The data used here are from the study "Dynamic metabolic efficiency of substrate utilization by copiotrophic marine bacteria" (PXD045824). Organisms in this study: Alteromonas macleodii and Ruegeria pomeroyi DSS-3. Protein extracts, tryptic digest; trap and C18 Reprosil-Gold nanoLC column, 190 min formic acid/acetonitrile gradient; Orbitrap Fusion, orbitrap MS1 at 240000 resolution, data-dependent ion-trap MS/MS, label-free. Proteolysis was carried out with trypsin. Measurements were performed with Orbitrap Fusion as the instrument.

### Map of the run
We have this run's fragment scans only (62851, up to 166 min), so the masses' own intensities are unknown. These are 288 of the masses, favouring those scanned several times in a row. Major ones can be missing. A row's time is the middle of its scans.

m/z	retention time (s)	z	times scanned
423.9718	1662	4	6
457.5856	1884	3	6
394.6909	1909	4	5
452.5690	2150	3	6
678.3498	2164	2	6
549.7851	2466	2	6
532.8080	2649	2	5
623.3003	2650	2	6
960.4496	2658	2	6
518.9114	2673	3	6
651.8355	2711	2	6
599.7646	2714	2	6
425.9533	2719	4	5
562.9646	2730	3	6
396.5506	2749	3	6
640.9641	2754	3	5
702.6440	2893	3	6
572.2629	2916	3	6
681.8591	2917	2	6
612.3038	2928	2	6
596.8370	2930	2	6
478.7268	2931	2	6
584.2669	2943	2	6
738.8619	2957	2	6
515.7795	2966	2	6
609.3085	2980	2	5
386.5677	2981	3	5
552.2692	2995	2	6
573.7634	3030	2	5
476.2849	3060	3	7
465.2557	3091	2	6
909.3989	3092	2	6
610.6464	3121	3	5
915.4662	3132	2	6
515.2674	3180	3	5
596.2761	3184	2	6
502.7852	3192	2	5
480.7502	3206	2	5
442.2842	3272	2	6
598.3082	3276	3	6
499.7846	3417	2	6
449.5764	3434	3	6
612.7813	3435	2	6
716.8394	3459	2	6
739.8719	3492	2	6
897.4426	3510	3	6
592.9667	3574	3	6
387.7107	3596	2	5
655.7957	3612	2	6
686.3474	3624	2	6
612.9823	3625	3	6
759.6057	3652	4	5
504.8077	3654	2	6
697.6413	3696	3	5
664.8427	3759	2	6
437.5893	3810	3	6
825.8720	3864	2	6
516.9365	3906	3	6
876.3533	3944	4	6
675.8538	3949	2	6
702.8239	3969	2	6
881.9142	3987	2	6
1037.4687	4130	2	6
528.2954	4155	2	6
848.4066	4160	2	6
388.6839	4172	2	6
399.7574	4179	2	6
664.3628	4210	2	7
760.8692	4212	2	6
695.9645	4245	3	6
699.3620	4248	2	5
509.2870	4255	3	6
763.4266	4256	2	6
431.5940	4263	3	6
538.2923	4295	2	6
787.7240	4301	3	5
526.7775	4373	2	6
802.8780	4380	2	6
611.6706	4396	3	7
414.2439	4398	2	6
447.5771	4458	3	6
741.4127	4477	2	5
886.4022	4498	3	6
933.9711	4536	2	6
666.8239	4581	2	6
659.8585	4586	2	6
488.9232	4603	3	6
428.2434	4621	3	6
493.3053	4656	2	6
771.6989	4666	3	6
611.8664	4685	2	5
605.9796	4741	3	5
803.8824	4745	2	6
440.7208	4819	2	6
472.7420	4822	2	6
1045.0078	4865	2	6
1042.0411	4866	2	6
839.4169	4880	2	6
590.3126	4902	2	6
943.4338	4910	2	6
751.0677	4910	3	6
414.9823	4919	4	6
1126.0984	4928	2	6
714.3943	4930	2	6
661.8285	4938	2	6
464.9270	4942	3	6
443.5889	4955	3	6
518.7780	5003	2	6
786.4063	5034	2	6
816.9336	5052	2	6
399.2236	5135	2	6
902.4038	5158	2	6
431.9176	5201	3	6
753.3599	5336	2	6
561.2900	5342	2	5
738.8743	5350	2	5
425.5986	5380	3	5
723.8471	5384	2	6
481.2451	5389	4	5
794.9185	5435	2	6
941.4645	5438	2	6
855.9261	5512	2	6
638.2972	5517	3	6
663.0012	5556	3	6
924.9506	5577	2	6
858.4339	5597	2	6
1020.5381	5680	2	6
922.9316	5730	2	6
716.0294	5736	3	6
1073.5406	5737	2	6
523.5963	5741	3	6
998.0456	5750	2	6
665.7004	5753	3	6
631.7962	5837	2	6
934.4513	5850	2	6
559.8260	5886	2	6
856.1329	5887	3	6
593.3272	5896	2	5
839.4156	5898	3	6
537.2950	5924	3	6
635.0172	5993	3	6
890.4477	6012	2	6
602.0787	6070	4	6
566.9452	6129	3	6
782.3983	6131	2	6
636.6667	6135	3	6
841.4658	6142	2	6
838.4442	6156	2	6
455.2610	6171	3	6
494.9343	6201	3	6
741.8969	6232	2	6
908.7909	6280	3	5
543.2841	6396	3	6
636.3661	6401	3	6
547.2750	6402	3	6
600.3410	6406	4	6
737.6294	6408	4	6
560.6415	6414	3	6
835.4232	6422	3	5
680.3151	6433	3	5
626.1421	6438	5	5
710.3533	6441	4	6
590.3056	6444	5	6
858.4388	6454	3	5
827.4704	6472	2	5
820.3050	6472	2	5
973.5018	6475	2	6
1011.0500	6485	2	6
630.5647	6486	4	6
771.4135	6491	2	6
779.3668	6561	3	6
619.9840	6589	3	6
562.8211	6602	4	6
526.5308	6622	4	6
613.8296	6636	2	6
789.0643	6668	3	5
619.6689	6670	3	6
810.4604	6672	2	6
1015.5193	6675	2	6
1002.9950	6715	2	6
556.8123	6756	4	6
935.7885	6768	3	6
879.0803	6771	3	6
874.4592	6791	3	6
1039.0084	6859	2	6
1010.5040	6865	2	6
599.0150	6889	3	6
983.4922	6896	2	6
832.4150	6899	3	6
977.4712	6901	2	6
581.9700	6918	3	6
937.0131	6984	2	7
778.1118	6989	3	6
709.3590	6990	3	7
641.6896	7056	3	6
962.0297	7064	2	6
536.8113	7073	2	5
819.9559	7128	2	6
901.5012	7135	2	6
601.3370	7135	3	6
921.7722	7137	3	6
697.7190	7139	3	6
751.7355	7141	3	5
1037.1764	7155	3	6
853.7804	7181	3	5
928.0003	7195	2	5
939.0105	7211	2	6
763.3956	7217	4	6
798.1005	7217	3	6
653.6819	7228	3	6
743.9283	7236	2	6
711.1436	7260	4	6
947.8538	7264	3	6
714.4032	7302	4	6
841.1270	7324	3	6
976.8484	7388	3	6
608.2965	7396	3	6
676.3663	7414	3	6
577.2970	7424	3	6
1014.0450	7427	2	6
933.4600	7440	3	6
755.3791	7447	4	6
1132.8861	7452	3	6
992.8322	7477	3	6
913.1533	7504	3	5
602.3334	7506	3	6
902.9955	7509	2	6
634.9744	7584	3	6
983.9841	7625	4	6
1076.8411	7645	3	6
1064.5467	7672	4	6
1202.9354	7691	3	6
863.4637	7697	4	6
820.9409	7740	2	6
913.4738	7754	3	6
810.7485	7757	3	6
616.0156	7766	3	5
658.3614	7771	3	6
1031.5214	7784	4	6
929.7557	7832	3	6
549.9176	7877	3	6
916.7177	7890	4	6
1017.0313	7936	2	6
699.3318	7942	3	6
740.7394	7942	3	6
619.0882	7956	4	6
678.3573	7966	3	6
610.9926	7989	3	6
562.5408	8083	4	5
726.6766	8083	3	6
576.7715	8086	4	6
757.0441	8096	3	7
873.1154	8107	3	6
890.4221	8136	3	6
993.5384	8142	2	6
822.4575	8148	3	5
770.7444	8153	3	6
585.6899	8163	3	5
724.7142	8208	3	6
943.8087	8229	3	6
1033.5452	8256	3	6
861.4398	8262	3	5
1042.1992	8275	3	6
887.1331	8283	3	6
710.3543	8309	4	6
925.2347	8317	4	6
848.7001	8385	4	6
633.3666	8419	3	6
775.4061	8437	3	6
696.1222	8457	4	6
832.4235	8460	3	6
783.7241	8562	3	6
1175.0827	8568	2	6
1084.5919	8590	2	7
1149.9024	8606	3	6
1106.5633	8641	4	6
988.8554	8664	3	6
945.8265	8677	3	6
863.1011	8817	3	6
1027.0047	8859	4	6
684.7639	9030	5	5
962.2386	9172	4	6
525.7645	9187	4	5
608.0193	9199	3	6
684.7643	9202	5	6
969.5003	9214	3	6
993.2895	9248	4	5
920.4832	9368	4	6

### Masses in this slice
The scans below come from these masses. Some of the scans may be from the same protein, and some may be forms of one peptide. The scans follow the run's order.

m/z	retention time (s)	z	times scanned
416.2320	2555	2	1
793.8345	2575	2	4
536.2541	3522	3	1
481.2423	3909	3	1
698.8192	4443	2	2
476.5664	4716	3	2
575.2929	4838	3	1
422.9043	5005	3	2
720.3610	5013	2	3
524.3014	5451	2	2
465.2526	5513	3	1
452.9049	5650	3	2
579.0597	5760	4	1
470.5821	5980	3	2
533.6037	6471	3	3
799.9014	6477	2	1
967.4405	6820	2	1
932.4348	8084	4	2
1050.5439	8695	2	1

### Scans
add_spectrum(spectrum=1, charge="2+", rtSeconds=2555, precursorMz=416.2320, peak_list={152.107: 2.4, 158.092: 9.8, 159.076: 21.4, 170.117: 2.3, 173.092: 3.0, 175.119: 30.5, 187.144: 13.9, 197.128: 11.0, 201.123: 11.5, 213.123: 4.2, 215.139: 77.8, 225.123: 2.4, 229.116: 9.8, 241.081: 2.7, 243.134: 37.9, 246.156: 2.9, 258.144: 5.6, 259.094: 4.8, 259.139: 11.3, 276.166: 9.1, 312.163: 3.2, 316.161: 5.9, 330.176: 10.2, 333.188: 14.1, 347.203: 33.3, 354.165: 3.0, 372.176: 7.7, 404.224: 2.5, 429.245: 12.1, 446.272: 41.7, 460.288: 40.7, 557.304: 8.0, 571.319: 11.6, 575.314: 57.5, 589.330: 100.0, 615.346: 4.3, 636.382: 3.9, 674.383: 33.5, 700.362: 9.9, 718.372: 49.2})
Match: LEEIATR [confident]
Interpreted peaks:
- 589.330: y5
- 215.139: a2
- 718.372: y6
- 460.288: y4
- 243.134: b2
- 347.203: y3
- 175.119: y1
- 571.319: y5-H2O
- 259.139: y2-NH3
- 330.176: y3-NH3
- 700.362: y6-H2O
- 158.092: y1-NH3
- 276.166: y2
- 372.176: b3
- 259.094: internal EE
- 354.165: b3-H2O
- 173.092: internal AT
- 241.081: internal EE-H2O
- 225.123: b2-H2O
Another precursor seems to contribute: SAVELSAR, charge 2, m/z 416.73; its peaks: b2 159.076, y2 246.156, b3 258.144, y3 333.188, y4 446.272, y5 575.314, y6 674.383

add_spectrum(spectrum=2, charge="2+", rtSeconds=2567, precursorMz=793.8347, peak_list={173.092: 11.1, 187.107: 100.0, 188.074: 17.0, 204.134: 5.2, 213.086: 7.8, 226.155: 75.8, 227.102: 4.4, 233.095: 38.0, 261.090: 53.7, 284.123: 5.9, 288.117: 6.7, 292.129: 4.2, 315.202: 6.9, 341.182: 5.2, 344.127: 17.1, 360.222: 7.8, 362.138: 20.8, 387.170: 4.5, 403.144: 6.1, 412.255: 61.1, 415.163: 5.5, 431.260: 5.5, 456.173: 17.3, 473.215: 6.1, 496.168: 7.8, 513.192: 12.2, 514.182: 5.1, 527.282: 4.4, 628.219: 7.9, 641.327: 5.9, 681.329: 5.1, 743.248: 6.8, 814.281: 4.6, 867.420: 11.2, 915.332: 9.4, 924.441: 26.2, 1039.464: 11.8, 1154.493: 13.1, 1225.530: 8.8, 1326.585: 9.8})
Match: METADDGPENDPKPA [confident]
Interpreted peaks:
- 187.107: y2
- 226.155: internal PK
- 412.255: y4
- 261.090: b2
- 233.095: a2
- 924.441: y9
- 362.138: b3
- 456.173: internal PEND
- 344.127: b3-H2O
- 1154.493: y11
- 1039.464: y10
- 867.420: y8
- 173.092: internal TA
- 1326.585: y13
- 1225.530: y12
- 213.086: internal DP
- 315.202: y3
- 288.117: internal TAD
- 403.144: internal TADD
- 641.327: y6
- 284.123: internal GPE
- 415.163: b4-H2O
- 341.182: internal DPK
- 227.102: internal PE
- 527.282: y5

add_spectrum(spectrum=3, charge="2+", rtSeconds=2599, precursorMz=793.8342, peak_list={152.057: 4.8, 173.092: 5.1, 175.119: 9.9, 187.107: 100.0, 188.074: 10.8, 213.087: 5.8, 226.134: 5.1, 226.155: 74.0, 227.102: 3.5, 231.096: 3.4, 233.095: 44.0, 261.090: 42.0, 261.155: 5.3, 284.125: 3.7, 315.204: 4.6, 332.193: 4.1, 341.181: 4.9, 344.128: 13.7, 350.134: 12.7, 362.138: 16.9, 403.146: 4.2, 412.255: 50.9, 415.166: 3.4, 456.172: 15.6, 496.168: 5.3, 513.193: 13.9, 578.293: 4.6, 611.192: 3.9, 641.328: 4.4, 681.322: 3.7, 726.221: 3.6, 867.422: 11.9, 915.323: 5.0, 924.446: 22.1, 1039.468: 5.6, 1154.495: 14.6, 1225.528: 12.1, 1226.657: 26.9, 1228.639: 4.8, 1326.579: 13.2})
Same precursor as scan 2. The peaks in common include that scan's y4, y6, y8, y9, y10, y11, y12 and y13.
Match: METADDGPENDPKPA [confident]
Interpreted peaks:
- 187.107: y2
- 226.155: internal PK
- 412.255: y4
- 233.095: a2
- 261.090: b2
- 924.446: y9
- 362.138: b3
- 456.172: internal PEND
- 1154.495: y11
- 344.128: b3-H2O
- 1326.579: y13
- 1225.528: y12
- 867.422: y8
- 213.087: internal DP
- 1039.468: y10
- 173.092: internal TA
- 341.181: internal DPK
- 315.204: y3
- 641.328: y6
- 403.146: internal TADD
- 284.125: internal GPE
- 681.322: internal PENDPK
- 227.102: internal PE
- 231.096: internal ET
- 415.166: b4-H2O

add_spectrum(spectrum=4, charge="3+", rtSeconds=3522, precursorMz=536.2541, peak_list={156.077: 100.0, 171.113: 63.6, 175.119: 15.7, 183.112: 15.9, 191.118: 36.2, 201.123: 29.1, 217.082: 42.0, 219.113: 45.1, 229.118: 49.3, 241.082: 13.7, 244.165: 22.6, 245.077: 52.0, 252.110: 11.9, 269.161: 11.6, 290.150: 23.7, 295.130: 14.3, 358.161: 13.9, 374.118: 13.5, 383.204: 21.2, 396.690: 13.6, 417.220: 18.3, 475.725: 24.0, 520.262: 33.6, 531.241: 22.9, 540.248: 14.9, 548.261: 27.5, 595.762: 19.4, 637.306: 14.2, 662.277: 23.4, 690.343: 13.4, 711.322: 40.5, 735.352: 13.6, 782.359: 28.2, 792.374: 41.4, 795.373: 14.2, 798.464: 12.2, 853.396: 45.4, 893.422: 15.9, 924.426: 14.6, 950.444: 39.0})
Match: GILDEEGTGSQHNLH [confident]
Interpreted peaks:
- 156.077: y1
- 171.113: b2
- 245.077: internal DE
- 229.118: internal LD
- 217.082: internal DE-CO
- 792.374: y7
- 950.444: y9
- 520.262: y4
- 201.123: internal LD-CO
- 475.725: y9(2+)
- 662.277: y12(2+)
- 531.241: y10-H2O(2+)
- 383.204: y3
- 595.762: y11-H2O(2+)
- 893.422: y8
- 540.248: y10(2+)
- 358.161: internal LDE
- 735.352: y6
- 396.690: y7(2+)
- 374.118: internal DEE
- 252.110: internal HN
- 269.161: y2

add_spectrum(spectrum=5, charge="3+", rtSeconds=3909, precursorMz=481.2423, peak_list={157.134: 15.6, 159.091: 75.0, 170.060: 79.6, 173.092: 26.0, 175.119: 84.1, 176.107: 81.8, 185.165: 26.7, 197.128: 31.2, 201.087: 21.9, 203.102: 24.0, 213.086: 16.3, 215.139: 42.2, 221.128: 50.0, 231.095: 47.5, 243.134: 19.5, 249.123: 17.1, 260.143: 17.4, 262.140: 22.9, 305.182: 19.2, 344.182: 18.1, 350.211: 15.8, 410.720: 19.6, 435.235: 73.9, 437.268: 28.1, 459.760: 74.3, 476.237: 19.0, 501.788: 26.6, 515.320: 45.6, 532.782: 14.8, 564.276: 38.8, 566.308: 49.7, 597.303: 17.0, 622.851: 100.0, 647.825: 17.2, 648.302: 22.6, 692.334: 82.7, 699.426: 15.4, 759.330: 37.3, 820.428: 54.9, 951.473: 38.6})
Match: FTELMKQEPYR [confident]
Interpreted peaks:
- 175.119: y1
- 692.334: y5
- 435.235: y3
- 820.428: y6
- 221.128: a2
- 564.276: y4
- 951.473: y7
- 410.720: y6(2+)
- 476.237: y7(2+)
- 344.182: internal TEL
- 647.825: y10(2+)
- 249.123: b2
- 597.303: y9(2+)
- 532.782: y8(2+)

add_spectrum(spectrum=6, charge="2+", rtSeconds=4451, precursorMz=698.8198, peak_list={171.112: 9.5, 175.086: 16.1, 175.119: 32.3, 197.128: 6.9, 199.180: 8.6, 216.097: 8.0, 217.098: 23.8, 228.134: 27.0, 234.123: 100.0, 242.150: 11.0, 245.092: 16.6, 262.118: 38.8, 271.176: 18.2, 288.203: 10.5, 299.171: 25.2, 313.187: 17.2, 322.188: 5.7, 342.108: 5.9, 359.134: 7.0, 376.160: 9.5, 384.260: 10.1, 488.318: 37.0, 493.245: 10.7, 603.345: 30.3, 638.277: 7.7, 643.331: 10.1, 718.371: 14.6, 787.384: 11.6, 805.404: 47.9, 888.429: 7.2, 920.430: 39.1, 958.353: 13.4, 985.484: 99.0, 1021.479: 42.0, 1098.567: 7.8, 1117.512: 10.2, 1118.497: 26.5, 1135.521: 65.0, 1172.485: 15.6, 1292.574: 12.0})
Match: NFNTDSDDSILR [confident]
Interpreted peaks:
- 234.123: a2
- 1135.521: y10
- 805.404: y7
- 1021.479: y9
- 920.430: y8
- 262.118: b2
- 488.318: y4
- 175.119: y1
- 603.345: y5
- 1118.497: y10-NH3
- 271.176: y2-NH3
- 245.092: b2-NH3
- 718.371: y6
- 288.203: y2
- 1117.512: y10-H2O
- 384.260: y3-NH3
- 376.160: b3
- 216.097: internal NT
- 359.134: b3-NH3
Another precursor seems to contribute: AVGALPTGSPGWQR, charge 2, m/z 698.87; its peaks: b2 171.112, b3 228.134, b4 299.171, y5 643.331, y7 787.384, y8 888.429, y9 985.484, y10 1098.567

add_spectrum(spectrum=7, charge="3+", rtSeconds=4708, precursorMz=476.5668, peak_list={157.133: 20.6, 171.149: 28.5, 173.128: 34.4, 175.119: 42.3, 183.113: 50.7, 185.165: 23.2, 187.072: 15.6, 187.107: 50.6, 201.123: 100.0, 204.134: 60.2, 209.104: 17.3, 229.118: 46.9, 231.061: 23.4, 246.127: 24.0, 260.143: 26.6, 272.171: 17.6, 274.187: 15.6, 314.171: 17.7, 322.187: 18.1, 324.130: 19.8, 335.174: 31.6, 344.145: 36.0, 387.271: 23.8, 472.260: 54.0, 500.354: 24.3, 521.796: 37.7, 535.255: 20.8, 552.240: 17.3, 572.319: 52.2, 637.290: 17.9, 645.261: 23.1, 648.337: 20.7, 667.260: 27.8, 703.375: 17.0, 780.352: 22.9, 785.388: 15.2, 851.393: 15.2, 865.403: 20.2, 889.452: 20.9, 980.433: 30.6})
Match: LDDLDAHLAEMKG [confident]
Interpreted peaks:
- 201.123: a2
- 204.134: y2
- 187.107: y2-NH3
- 229.118: b2
- 344.145: b3
- 335.174: y3
- 780.352: b7
- 535.255: y5
- 648.337: y6
- 324.130: internal DAH
- 322.187: internal AHL
- 314.171: internal LAE

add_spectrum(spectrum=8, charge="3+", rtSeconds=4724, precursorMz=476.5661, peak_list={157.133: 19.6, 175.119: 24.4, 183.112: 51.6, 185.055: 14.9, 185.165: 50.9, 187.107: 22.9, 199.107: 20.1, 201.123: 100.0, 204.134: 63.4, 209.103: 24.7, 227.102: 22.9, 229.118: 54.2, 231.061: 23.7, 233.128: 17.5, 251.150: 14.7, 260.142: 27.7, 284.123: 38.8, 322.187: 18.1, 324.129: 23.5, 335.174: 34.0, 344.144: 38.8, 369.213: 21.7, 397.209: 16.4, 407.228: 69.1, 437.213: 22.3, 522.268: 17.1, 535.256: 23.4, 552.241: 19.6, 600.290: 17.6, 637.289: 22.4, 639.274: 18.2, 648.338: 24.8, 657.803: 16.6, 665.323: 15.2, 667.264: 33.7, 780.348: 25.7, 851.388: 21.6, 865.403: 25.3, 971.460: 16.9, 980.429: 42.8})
The same precursor as scan 7 and at about the same time. The peaks in common include scan 7's b2, b3, b7, y2, y3, y5 and y6.
Match: LDDLDAHLAEMKG [confident]
Interpreted peaks:
- 201.123: a2
- 204.134: y2
- 229.118: b2
- 344.144: b3
- 335.174: y3
- 780.348: b7
- 648.338: y6
- 324.129: internal DAH
- 535.256: y5
- 187.107: y2-NH3
- 437.213: internal LDAH
- 322.187: internal AHL
- 600.290: y11(2+)
- 971.460: y9
- 657.803: y12(2+)

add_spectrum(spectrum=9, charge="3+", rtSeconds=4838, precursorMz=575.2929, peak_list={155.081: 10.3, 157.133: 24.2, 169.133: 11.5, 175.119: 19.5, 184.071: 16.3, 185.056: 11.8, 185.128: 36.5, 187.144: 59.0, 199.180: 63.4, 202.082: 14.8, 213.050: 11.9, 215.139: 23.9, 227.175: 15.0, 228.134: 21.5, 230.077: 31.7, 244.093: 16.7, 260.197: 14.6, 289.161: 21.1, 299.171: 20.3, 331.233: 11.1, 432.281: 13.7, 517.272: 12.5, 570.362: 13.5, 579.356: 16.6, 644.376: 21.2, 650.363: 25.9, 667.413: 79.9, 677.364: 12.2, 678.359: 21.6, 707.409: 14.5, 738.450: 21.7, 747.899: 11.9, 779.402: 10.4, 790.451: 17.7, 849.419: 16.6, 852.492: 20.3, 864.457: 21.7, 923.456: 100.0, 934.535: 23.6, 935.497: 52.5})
Match: NDGPYDKGGIQFTALK [probable]
Interpreted peaks:
- 230.077: b2
- 934.535: y9
- 202.082: a2
- 260.197: y2
- 707.409: y6
- 432.281: y4
- 213.050: b2-NH3
- 747.899: y14(2+)
- 331.233: y3

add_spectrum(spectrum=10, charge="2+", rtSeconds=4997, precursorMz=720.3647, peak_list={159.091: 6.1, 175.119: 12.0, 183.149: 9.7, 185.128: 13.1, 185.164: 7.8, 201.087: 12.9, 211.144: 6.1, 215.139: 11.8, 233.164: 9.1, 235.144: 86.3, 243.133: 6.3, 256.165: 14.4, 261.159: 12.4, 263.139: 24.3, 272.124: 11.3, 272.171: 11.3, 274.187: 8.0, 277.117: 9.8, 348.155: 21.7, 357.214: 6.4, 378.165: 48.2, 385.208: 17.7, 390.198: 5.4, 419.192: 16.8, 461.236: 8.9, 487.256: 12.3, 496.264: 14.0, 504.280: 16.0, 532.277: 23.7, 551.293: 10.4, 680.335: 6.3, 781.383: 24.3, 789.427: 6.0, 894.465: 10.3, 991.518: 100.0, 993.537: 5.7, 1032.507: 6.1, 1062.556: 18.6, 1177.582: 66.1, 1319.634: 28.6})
Match: YVDAPITEQFTR [confident]
Interpreted peaks:
- 991.518: y8
- 235.144: a2
- 1177.582: y10
- 378.165: b3
- 263.139: b2
- 781.383: y6
- 1062.556: y9
- 496.264: y8(2+)
- 487.256: y8-H2O(2+)
- 175.119: y1
- 215.139: internal IT
- 551.293: y4
- 894.465: y7
- 183.149: internal PI-CO
- 680.335: y5
- 211.144: internal PI

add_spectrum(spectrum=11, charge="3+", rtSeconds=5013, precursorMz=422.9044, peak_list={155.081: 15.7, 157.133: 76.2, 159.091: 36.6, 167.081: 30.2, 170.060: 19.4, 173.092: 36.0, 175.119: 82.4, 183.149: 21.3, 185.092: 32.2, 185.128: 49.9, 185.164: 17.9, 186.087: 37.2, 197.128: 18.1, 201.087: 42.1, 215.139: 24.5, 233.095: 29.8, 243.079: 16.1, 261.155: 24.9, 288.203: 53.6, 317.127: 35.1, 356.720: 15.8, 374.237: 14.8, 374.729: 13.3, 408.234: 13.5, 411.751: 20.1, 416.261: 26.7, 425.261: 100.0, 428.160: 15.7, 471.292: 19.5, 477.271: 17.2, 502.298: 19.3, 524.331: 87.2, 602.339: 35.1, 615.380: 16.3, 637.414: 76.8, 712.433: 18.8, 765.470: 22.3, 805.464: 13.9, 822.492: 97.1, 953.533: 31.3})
Match: LAEMGQLVHLR [confident]
Interpreted peaks:
- 425.261: y3
- 822.492: y7
- 524.331: y4
- 175.119: y1
- 637.414: y5
- 157.133: a2
- 288.203: y2
- 185.128: b2
- 201.087: internal AE
- 186.087: internal GQ
- 173.092: internal AE-CO
- 317.127: internal MGQ
- 953.533: y8
- 765.470: y6
- 411.751: y7(2+)
- 477.271: y8(2+)
- 805.464: y7-NH3
- 408.234: y3-NH3
- 374.729: y6-NH3(2+)

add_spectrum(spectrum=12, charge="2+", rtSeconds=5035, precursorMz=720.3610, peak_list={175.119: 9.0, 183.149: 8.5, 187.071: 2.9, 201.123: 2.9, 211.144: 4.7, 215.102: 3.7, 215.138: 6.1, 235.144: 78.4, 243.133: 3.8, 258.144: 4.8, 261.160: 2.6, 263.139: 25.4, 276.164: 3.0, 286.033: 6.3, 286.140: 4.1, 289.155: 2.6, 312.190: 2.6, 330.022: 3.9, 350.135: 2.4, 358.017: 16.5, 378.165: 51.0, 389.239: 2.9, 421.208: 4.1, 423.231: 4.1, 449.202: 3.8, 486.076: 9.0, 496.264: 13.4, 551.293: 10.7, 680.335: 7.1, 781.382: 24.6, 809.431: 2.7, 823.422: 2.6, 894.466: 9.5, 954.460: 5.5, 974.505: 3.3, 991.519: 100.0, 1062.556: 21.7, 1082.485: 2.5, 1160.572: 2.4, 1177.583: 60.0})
Same precursor as scan 10. Shared peaks include that scan's y4, y5, y6, y7, y8, y8(2+), y9 and y10.
Match: YVDAPITEQFTR [confident]
Interpreted peaks:
- 991.519: y8
- 235.144: a2
- 1177.583: y10
- 378.165: b3
- 263.139: b2
- 781.382: y6
- 1062.556: y9
- 496.264: y8(2+)
- 551.293: y4
- 894.466: y7
- 175.119: y1
- 183.149: internal PI-CO
- 680.335: y5
- 215.138: internal IT
- 211.144: internal PI
- 423.231: y3
- 421.208: a4
- 286.140: internal VDA
- 449.202: b4
- 215.102: internal VD
- 276.164: y2
- 187.071: internal DA
- 312.190: internal PIT

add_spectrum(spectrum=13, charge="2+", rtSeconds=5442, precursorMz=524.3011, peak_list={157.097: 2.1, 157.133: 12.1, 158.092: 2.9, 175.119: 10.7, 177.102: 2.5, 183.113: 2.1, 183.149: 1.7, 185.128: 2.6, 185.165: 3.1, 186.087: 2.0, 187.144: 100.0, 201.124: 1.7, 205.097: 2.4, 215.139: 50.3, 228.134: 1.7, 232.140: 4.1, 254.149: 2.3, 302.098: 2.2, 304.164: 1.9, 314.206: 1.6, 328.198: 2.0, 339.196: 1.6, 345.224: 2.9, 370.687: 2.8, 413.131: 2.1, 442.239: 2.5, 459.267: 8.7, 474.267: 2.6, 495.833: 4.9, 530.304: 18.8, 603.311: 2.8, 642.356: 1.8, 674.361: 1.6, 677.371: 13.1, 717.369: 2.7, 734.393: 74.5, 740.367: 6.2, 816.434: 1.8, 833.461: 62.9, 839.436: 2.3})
Match: TLVGFANLGR [confident]
Interpreted peaks:
- 187.144: a2
- 734.393: y7
- 833.461: y8
- 215.139: b2
- 530.304: y5
- 677.371: y6
- 175.119: y1
- 459.267: y4
- 232.140: y2
- 345.224: y3
- 158.092: y1-NH3
- 717.369: y7-NH3
- 177.102: internal GF-CO
- 442.239: y4-NH3
- 205.097: internal GF
- 157.097: internal VG
- 328.198: y3-NH3
- 186.087: internal AN
- 304.164: internal VGF
- 816.434: y8-NH3
- 228.134: internal NL
- 314.206: b3

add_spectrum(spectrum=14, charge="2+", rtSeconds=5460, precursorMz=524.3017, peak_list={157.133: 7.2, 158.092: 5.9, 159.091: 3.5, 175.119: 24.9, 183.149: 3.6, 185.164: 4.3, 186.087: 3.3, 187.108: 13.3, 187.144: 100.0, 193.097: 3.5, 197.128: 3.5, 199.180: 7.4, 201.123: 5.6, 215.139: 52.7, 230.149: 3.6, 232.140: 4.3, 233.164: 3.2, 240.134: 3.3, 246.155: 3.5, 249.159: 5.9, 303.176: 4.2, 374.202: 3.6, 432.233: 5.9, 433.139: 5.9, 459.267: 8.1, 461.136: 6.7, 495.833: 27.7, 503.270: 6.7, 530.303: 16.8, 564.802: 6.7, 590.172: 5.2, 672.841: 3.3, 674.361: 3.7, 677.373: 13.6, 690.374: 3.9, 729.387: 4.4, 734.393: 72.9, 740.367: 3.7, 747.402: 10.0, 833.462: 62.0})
Same precursor as scan 13 and at about the same time. The peaks in common include that scan's b2, y1, y2, y4, y5, y6, y7 and y8.
Match: TLVGFANLGR [confident]
Interpreted peaks:
- 187.144: a2
- 734.393: y7
- 833.462: y8
- 215.139: b2
- 175.119: y1
- 530.303: y5
- 677.373: y6
- 459.267: y4
- 158.092: y1-NH3
- 232.140: y2
- 197.128: b2-H2O
- 186.087: internal AN

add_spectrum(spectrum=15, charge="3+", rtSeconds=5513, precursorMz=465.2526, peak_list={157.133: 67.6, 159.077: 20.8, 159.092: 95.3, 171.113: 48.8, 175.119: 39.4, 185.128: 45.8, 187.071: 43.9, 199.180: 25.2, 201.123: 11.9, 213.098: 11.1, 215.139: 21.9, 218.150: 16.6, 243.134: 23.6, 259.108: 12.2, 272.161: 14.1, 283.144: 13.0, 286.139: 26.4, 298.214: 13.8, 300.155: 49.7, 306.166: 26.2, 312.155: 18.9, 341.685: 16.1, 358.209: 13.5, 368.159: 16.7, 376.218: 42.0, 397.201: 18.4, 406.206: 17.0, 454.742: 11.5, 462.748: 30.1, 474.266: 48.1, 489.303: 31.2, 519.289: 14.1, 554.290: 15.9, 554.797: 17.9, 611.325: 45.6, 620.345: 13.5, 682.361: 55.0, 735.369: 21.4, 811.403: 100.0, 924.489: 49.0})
Match: GLDALIEAHGLER [confident]
Interpreted peaks:
- 811.403: y7
- 157.133: internal AL-CO
- 682.361: y6
- 300.155: internal LDA
- 924.489: y8
- 171.113: b2
- 474.266: y4
- 185.128: internal AL
- 611.325: y5
- 187.071: internal DA
- 175.119: y1
- 462.748: y8(2+)
- 286.139: b3
- 306.166: y5(2+)
- 159.077: internal DA-CO
- 397.201: y7-H2O(2+)
- 406.206: y7(2+)
- 341.685: y6(2+)
- 519.289: y9(2+)
- 298.214: internal ALI
Another precursor seems to contribute: LESVTMDMLGTAK, charge 3, m/z 465.90; its peaks: y2 218.150, b2 243.134, y4 376.218, y5 489.303, y6 620.345, y7 735.369

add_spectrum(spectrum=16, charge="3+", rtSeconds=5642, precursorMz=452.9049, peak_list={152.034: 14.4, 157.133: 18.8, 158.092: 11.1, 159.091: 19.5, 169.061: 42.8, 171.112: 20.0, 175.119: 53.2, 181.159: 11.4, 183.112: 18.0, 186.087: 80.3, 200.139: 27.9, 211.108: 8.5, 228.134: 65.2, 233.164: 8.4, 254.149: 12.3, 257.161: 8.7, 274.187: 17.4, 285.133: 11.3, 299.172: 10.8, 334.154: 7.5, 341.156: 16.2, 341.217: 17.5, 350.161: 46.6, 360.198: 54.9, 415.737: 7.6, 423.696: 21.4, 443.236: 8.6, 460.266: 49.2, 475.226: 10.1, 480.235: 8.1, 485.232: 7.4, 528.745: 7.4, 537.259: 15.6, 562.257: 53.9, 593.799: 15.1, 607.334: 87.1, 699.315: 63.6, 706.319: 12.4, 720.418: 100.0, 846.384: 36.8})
Match: GILNLFHSDGQR [confident]
Interpreted peaks:
- 699.315: y6
- 360.198: y3
- 562.257: y5
- 175.119: y1
- 350.161: y6(2+)
- 846.384: y7
- 423.696: y7(2+)
- 171.112: b2
- 341.217: internal ILN
- 341.156: y6-H2O(2+)
- 537.259: y9(2+)
- 593.799: y10(2+)
- 158.092: y1-NH3
- 475.226: y4
- 480.235: y8(2+)
- 528.745: y9-NH3(2+)
Another precursor seems to contribute: GQLFWVR, charge 2, m/z 453.25; its peaks: b2 186.087, y2 274.187, b3 299.172, y3 460.266, y4 607.334, y5 720.418

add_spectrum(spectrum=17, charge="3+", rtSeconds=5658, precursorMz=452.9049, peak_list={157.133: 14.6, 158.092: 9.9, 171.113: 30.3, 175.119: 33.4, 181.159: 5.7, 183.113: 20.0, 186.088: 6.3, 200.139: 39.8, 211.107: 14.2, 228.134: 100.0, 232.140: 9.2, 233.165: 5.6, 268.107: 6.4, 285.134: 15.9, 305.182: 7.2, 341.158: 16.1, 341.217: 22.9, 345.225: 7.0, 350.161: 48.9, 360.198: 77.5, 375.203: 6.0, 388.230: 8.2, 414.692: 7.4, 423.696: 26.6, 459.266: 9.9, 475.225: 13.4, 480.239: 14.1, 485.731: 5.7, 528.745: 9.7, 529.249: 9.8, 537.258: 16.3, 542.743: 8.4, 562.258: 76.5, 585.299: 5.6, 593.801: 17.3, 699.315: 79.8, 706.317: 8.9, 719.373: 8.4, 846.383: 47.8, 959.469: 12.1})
Same precursor as scan 16 and at about the same time. The peaks in common include scan 16's y5, y6, y6(2+), y7, y7(2+), y8(2+), y9(2+) and y10(2+).
Match: GILNLFHSDGQR [confident]
Interpreted peaks:
- 228.134: internal LN
- 699.315: y6
- 360.198: y3
- 562.258: y5
- 350.161: y6(2+)
- 846.383: y7
- 200.139: internal LN-CO
- 175.119: y1
- 171.113: b2
- 423.696: y7(2+)
- 341.217: internal ILN
- 593.801: y10(2+)
- 537.258: y9(2+)
- 341.158: y6-H2O(2+)
- 285.134: internal FH
- 480.239: y8(2+)
- 475.225: y4
- 959.469: y8
- 158.092: y1-NH3
- 529.249: y9-NH3(2+) M+1
- 528.745: y9-NH3(2+)
- 414.692: y7-H2O(2+)
- 186.088: internal GQ
- 375.203: internal NLF

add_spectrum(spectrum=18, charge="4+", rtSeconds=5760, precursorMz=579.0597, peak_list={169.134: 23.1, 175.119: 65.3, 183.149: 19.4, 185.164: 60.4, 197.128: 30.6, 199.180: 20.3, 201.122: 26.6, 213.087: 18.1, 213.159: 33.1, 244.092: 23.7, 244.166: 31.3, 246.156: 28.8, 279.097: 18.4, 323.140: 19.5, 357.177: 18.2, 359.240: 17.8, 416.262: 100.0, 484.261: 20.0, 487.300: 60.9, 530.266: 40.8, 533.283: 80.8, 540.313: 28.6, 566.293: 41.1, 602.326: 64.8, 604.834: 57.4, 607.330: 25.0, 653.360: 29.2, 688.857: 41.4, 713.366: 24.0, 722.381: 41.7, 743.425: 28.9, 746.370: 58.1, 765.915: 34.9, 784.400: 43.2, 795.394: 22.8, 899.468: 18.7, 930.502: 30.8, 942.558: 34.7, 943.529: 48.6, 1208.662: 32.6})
Match: FMRPLIAIHEPVGSYDAGIAR [confident]
Interpreted peaks:
- 416.262: y4
- 175.119: y1
- 602.326: y6
- 487.300: y5
- 604.834: b10(2+)
- 765.915: b14-H2O(2+)
- 942.558: b8
- 1208.662: b10
- 653.360: b11(2+)
- 246.156: y2
- 540.313: b9(2+)
- 244.092: internal DAG
- 357.177: internal DAGI
- 359.240: y3

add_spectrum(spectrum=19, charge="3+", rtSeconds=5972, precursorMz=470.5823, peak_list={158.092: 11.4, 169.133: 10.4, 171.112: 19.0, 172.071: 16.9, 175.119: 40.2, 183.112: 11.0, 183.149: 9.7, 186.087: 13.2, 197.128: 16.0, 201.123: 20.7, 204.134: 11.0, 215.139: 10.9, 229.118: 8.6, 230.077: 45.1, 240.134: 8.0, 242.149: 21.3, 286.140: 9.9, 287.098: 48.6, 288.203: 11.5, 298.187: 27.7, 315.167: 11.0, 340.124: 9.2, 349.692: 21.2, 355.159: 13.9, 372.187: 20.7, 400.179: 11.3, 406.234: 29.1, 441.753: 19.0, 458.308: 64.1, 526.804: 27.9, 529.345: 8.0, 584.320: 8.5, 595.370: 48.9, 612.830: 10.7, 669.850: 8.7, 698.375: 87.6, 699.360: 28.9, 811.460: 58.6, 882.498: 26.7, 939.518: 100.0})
Match: AGGGDLGALCHGILR [confident]
Interpreted peaks:
- 939.518: y9
- 698.375: y6
- 458.308: y4
- 811.460: y7
- 595.370: y5
- 287.098: internal GGGD
- 230.077: internal GGD
- 175.119: y1
- 406.234: y7(2+)
- 526.804: y10(2+)
- 298.187: y5(2+)
- 882.498: y8
- 242.149: internal LGA
- 349.692: y6(2+)
- 201.123: internal DL-CO
- 441.753: y8(2+)
- 171.112: internal LG
- 172.071: internal GGG
- 186.087: b3
- 288.203: y2
- 158.092: a3
- 612.830: y12(2+)
- 286.140: internal GDL
- 340.124: b5-H2O
- 669.850: y14(2+)
- 229.118: internal DL
- 584.320: y11(2+)

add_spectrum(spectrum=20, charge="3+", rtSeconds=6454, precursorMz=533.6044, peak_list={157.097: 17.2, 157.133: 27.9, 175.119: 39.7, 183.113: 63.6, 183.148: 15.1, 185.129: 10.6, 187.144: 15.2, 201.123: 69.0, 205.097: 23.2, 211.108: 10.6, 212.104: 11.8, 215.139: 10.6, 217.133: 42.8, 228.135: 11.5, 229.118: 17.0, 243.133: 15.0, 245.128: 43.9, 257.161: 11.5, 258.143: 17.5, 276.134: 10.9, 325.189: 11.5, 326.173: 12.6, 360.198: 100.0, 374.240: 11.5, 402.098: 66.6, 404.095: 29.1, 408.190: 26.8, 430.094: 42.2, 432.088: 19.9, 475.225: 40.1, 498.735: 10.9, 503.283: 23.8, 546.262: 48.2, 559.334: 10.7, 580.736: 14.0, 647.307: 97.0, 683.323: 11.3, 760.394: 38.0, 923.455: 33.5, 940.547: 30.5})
Match: GVFGAPFYITADGQR [confident]
Interpreted peaks:
- 360.198: y3
- 647.307: y6
- 546.262: y5
- 475.225: y4
- 175.119: y1
- 760.394: y7
- 923.455: y8
- 408.190: internal PFY
- 157.097: b2
- 276.134: internal FGA

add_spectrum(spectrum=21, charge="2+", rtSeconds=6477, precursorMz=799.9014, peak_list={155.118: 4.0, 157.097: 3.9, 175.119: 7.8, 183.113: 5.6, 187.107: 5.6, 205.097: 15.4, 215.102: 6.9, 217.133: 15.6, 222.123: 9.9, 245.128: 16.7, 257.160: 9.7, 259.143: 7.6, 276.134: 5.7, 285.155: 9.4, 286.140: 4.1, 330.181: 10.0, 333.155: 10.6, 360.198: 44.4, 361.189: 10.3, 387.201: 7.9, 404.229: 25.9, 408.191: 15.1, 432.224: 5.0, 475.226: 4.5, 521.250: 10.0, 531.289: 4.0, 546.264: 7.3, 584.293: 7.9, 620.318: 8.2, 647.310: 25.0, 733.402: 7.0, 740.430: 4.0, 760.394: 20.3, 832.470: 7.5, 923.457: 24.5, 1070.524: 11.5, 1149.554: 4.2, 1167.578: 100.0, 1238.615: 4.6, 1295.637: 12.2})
Same neutral mass as scan 20, in a different charge state and at about the same time. Shared peaks include that scan's b2, y1, y3, y4, y5, y6, y7 and y8.
Match: GVFGAPFYITADGQR [confident]
Interpreted peaks:
- 1167.578: y10
- 360.198: y3
- 404.229: a5
- 647.310: y6
- 923.457: y8
- 760.394: y7
- 245.128: internal PF
- 217.133: internal PF-CO
- 205.097: internal FG
- 408.191: internal PFY
- 1295.637: y12
- 1070.524: y9
- 361.189: b4
- 584.293: y10(2+)
- 175.119: y1
- 546.264: y5
- 276.134: internal FGA
- 432.224: b5
- 1238.615: y11
- 475.226: y4
- 157.097: b2
Another precursor seems to contribute: AALKDAGISPSDVDEVVLVGGMTR, charge 3, m/z 800.75; its peaks: y5 521.250, y6 620.318, y7 733.402, b8 740.430, y8 832.470

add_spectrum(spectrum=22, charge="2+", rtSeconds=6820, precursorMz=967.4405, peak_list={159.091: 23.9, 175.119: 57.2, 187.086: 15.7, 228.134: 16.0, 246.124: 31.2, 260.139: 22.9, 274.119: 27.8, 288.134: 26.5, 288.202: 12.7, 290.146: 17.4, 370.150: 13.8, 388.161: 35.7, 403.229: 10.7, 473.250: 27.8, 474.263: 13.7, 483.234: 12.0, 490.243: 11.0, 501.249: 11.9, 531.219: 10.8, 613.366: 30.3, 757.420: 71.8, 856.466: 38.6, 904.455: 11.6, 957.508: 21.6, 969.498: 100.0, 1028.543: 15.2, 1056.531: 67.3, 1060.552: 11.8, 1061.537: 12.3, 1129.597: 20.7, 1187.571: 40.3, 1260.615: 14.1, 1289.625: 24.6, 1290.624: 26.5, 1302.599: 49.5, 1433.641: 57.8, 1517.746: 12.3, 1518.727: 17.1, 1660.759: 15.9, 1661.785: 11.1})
Match: SWGGIMDMSPDGSPIIDR [confident]
Interpreted peaks:
- 969.498: y9
- 757.420: y7
- 1056.531: y10
- 1433.641: y13
- 175.119: y1
- 1302.599: y12
- 1187.571: y11
- 388.161: b4
- 246.124: a2
- 613.366: y5
- 274.119: b2
- 473.250: a5
- 159.091: imm W
- 290.146: y2
- 228.134: internal GGI
- 1660.759: y16
- 370.150: b4-H2O
- 483.234: b5-H2O
- 501.249: b5
- 403.229: y3

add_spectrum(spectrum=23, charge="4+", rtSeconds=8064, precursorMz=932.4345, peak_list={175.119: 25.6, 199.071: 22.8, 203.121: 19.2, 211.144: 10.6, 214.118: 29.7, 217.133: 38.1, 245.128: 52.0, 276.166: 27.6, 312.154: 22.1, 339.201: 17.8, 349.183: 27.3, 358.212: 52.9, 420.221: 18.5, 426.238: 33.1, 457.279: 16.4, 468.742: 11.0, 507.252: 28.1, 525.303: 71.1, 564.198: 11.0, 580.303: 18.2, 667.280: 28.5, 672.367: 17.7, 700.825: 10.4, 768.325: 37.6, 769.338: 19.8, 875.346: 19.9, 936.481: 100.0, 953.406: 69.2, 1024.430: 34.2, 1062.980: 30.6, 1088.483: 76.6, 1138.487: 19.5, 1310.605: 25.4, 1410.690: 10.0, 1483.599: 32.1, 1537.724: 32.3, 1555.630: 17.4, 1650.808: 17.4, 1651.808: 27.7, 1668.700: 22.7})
Match: unidentified
Seems to contain ions of: SPQLVFDDADLDTALPFLVNAGC[Carbamidomethyl]QNAGQTC[Carbamidomethyl]SASSR, charge 4, m/z 932.19; its peaks: y1 175.119, y3 349.183, y4 420.221, b4 426.238, y5 507.252, b5 525.303, y6 667.280, b6 672.367, y9 953.406, b10 1088.483, y11 1138.487, y14 1483.599

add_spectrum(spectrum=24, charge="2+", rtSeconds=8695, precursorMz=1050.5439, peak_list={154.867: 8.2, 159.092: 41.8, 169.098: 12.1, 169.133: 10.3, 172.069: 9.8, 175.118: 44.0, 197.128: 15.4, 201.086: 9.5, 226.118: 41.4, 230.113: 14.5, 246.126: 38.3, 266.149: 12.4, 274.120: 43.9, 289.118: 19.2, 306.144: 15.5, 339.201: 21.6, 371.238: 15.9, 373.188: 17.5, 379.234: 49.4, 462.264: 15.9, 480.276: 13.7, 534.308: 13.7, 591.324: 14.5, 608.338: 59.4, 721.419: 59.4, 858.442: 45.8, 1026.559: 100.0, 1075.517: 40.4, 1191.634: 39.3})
Match: C[Carbamidomethyl]IVDTFPQLPPALTQIWT [possible]
Interpreted peaks:
- 1026.559: y9
- 608.338: internal PPALTQ
- 379.234: internal LPPA
- 274.120: b2
- 159.092: imm W
- 246.126: a2
- 339.201: internal PQL
- 373.188: b3
- 306.144: y2
- 266.149: internal PPA

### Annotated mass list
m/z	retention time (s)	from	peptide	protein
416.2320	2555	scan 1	LEEIATR	nahD
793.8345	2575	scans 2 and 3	METADDGPENDPKPA	Glycosyl transferase, group 2 family protein (Q5LQ45)
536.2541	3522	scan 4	GILDEEGTGSQHNLH	Sarcosine oxidase subunit beta (Q5LSM3)
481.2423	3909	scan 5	FTELMKQEPYR	Glycosyl transferase, group 2 family protein (Q5LQ45)
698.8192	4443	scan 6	NFNTDSDDSILR	Glycosyl transferase, group 2 family protein (Q5LQ45)
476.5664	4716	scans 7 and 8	LDDLDAHLAEMKG	nahD
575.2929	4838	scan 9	NDGPYDKGGIQFTALK	Glycosyl transferase, group 2 family protein (Q5LQ45)
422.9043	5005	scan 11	LAEMGQLVHLR	Glycosyl transferase, group 2 family protein (Q5LQ45)
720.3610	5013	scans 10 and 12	YVDAPITEQFTR	Glycosyl transferase, group 2 family protein (Q5LQ45)
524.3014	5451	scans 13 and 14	TLVGFANLGR	Glycosyl transferase, group 2 family protein (Q5LQ45)
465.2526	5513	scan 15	GLDALIEAHGLER	HAD-superfamily hydrolase, subfamily IA, variant 1 (Q5LW26)
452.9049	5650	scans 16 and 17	GILNLFHSDGQR	Sarcosine oxidase subunit beta (Q5LSM3)
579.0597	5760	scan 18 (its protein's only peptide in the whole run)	FMRPLIAIHEPVGSYDAGIAR	DUF3445 domain-containing protein (Q5LR34) (rests on one peptide)
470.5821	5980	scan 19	AGGGDLGALCHGILR	nahD
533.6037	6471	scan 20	GVFGAPFYITADGQR	nahD
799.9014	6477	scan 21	GVFGAPFYITADGQR	nahD
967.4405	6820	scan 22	SWGGIMDMSPDGSPIIDR	Sarcosine oxidase subunit beta (Q5LSM3)
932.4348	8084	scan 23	unknown	-
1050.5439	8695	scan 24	C[Carbamidomethyl]IVDTFPQLPPALTQIWT (uncertain)	HAD-superfamily hydrolase, subfamily IA, variant 1 (Q5LW26), if the peptide is right

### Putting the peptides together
- Scans 1, 7, 8, 19, 20 and 21: 4 peptides of 2-hydroxychromene-2-carboxylate isomerase (nahD, Q5LNP5). These scans cover residues 22-28, 102-116, 167-181 and 188-200 of its 200 residues.
- Scans 2, 3, 5, 6, 9, 10, 11, 12, 13 and 14: 7 peptides of Glycosyl transferase, group 2 family protein (SPO2651, Q5LQ45). These scans cover residues 49-75, 135-146, 259-270, 303-313 and 335-359 of its 359 residues.
- Scans 4, 16, 17 and 22: 3 peptides of Sarcosine oxidase subunit beta (SPO1744, Q5LSM3). These scans cover residues 116-127, 333-350 and 403-417 of its 417 residues.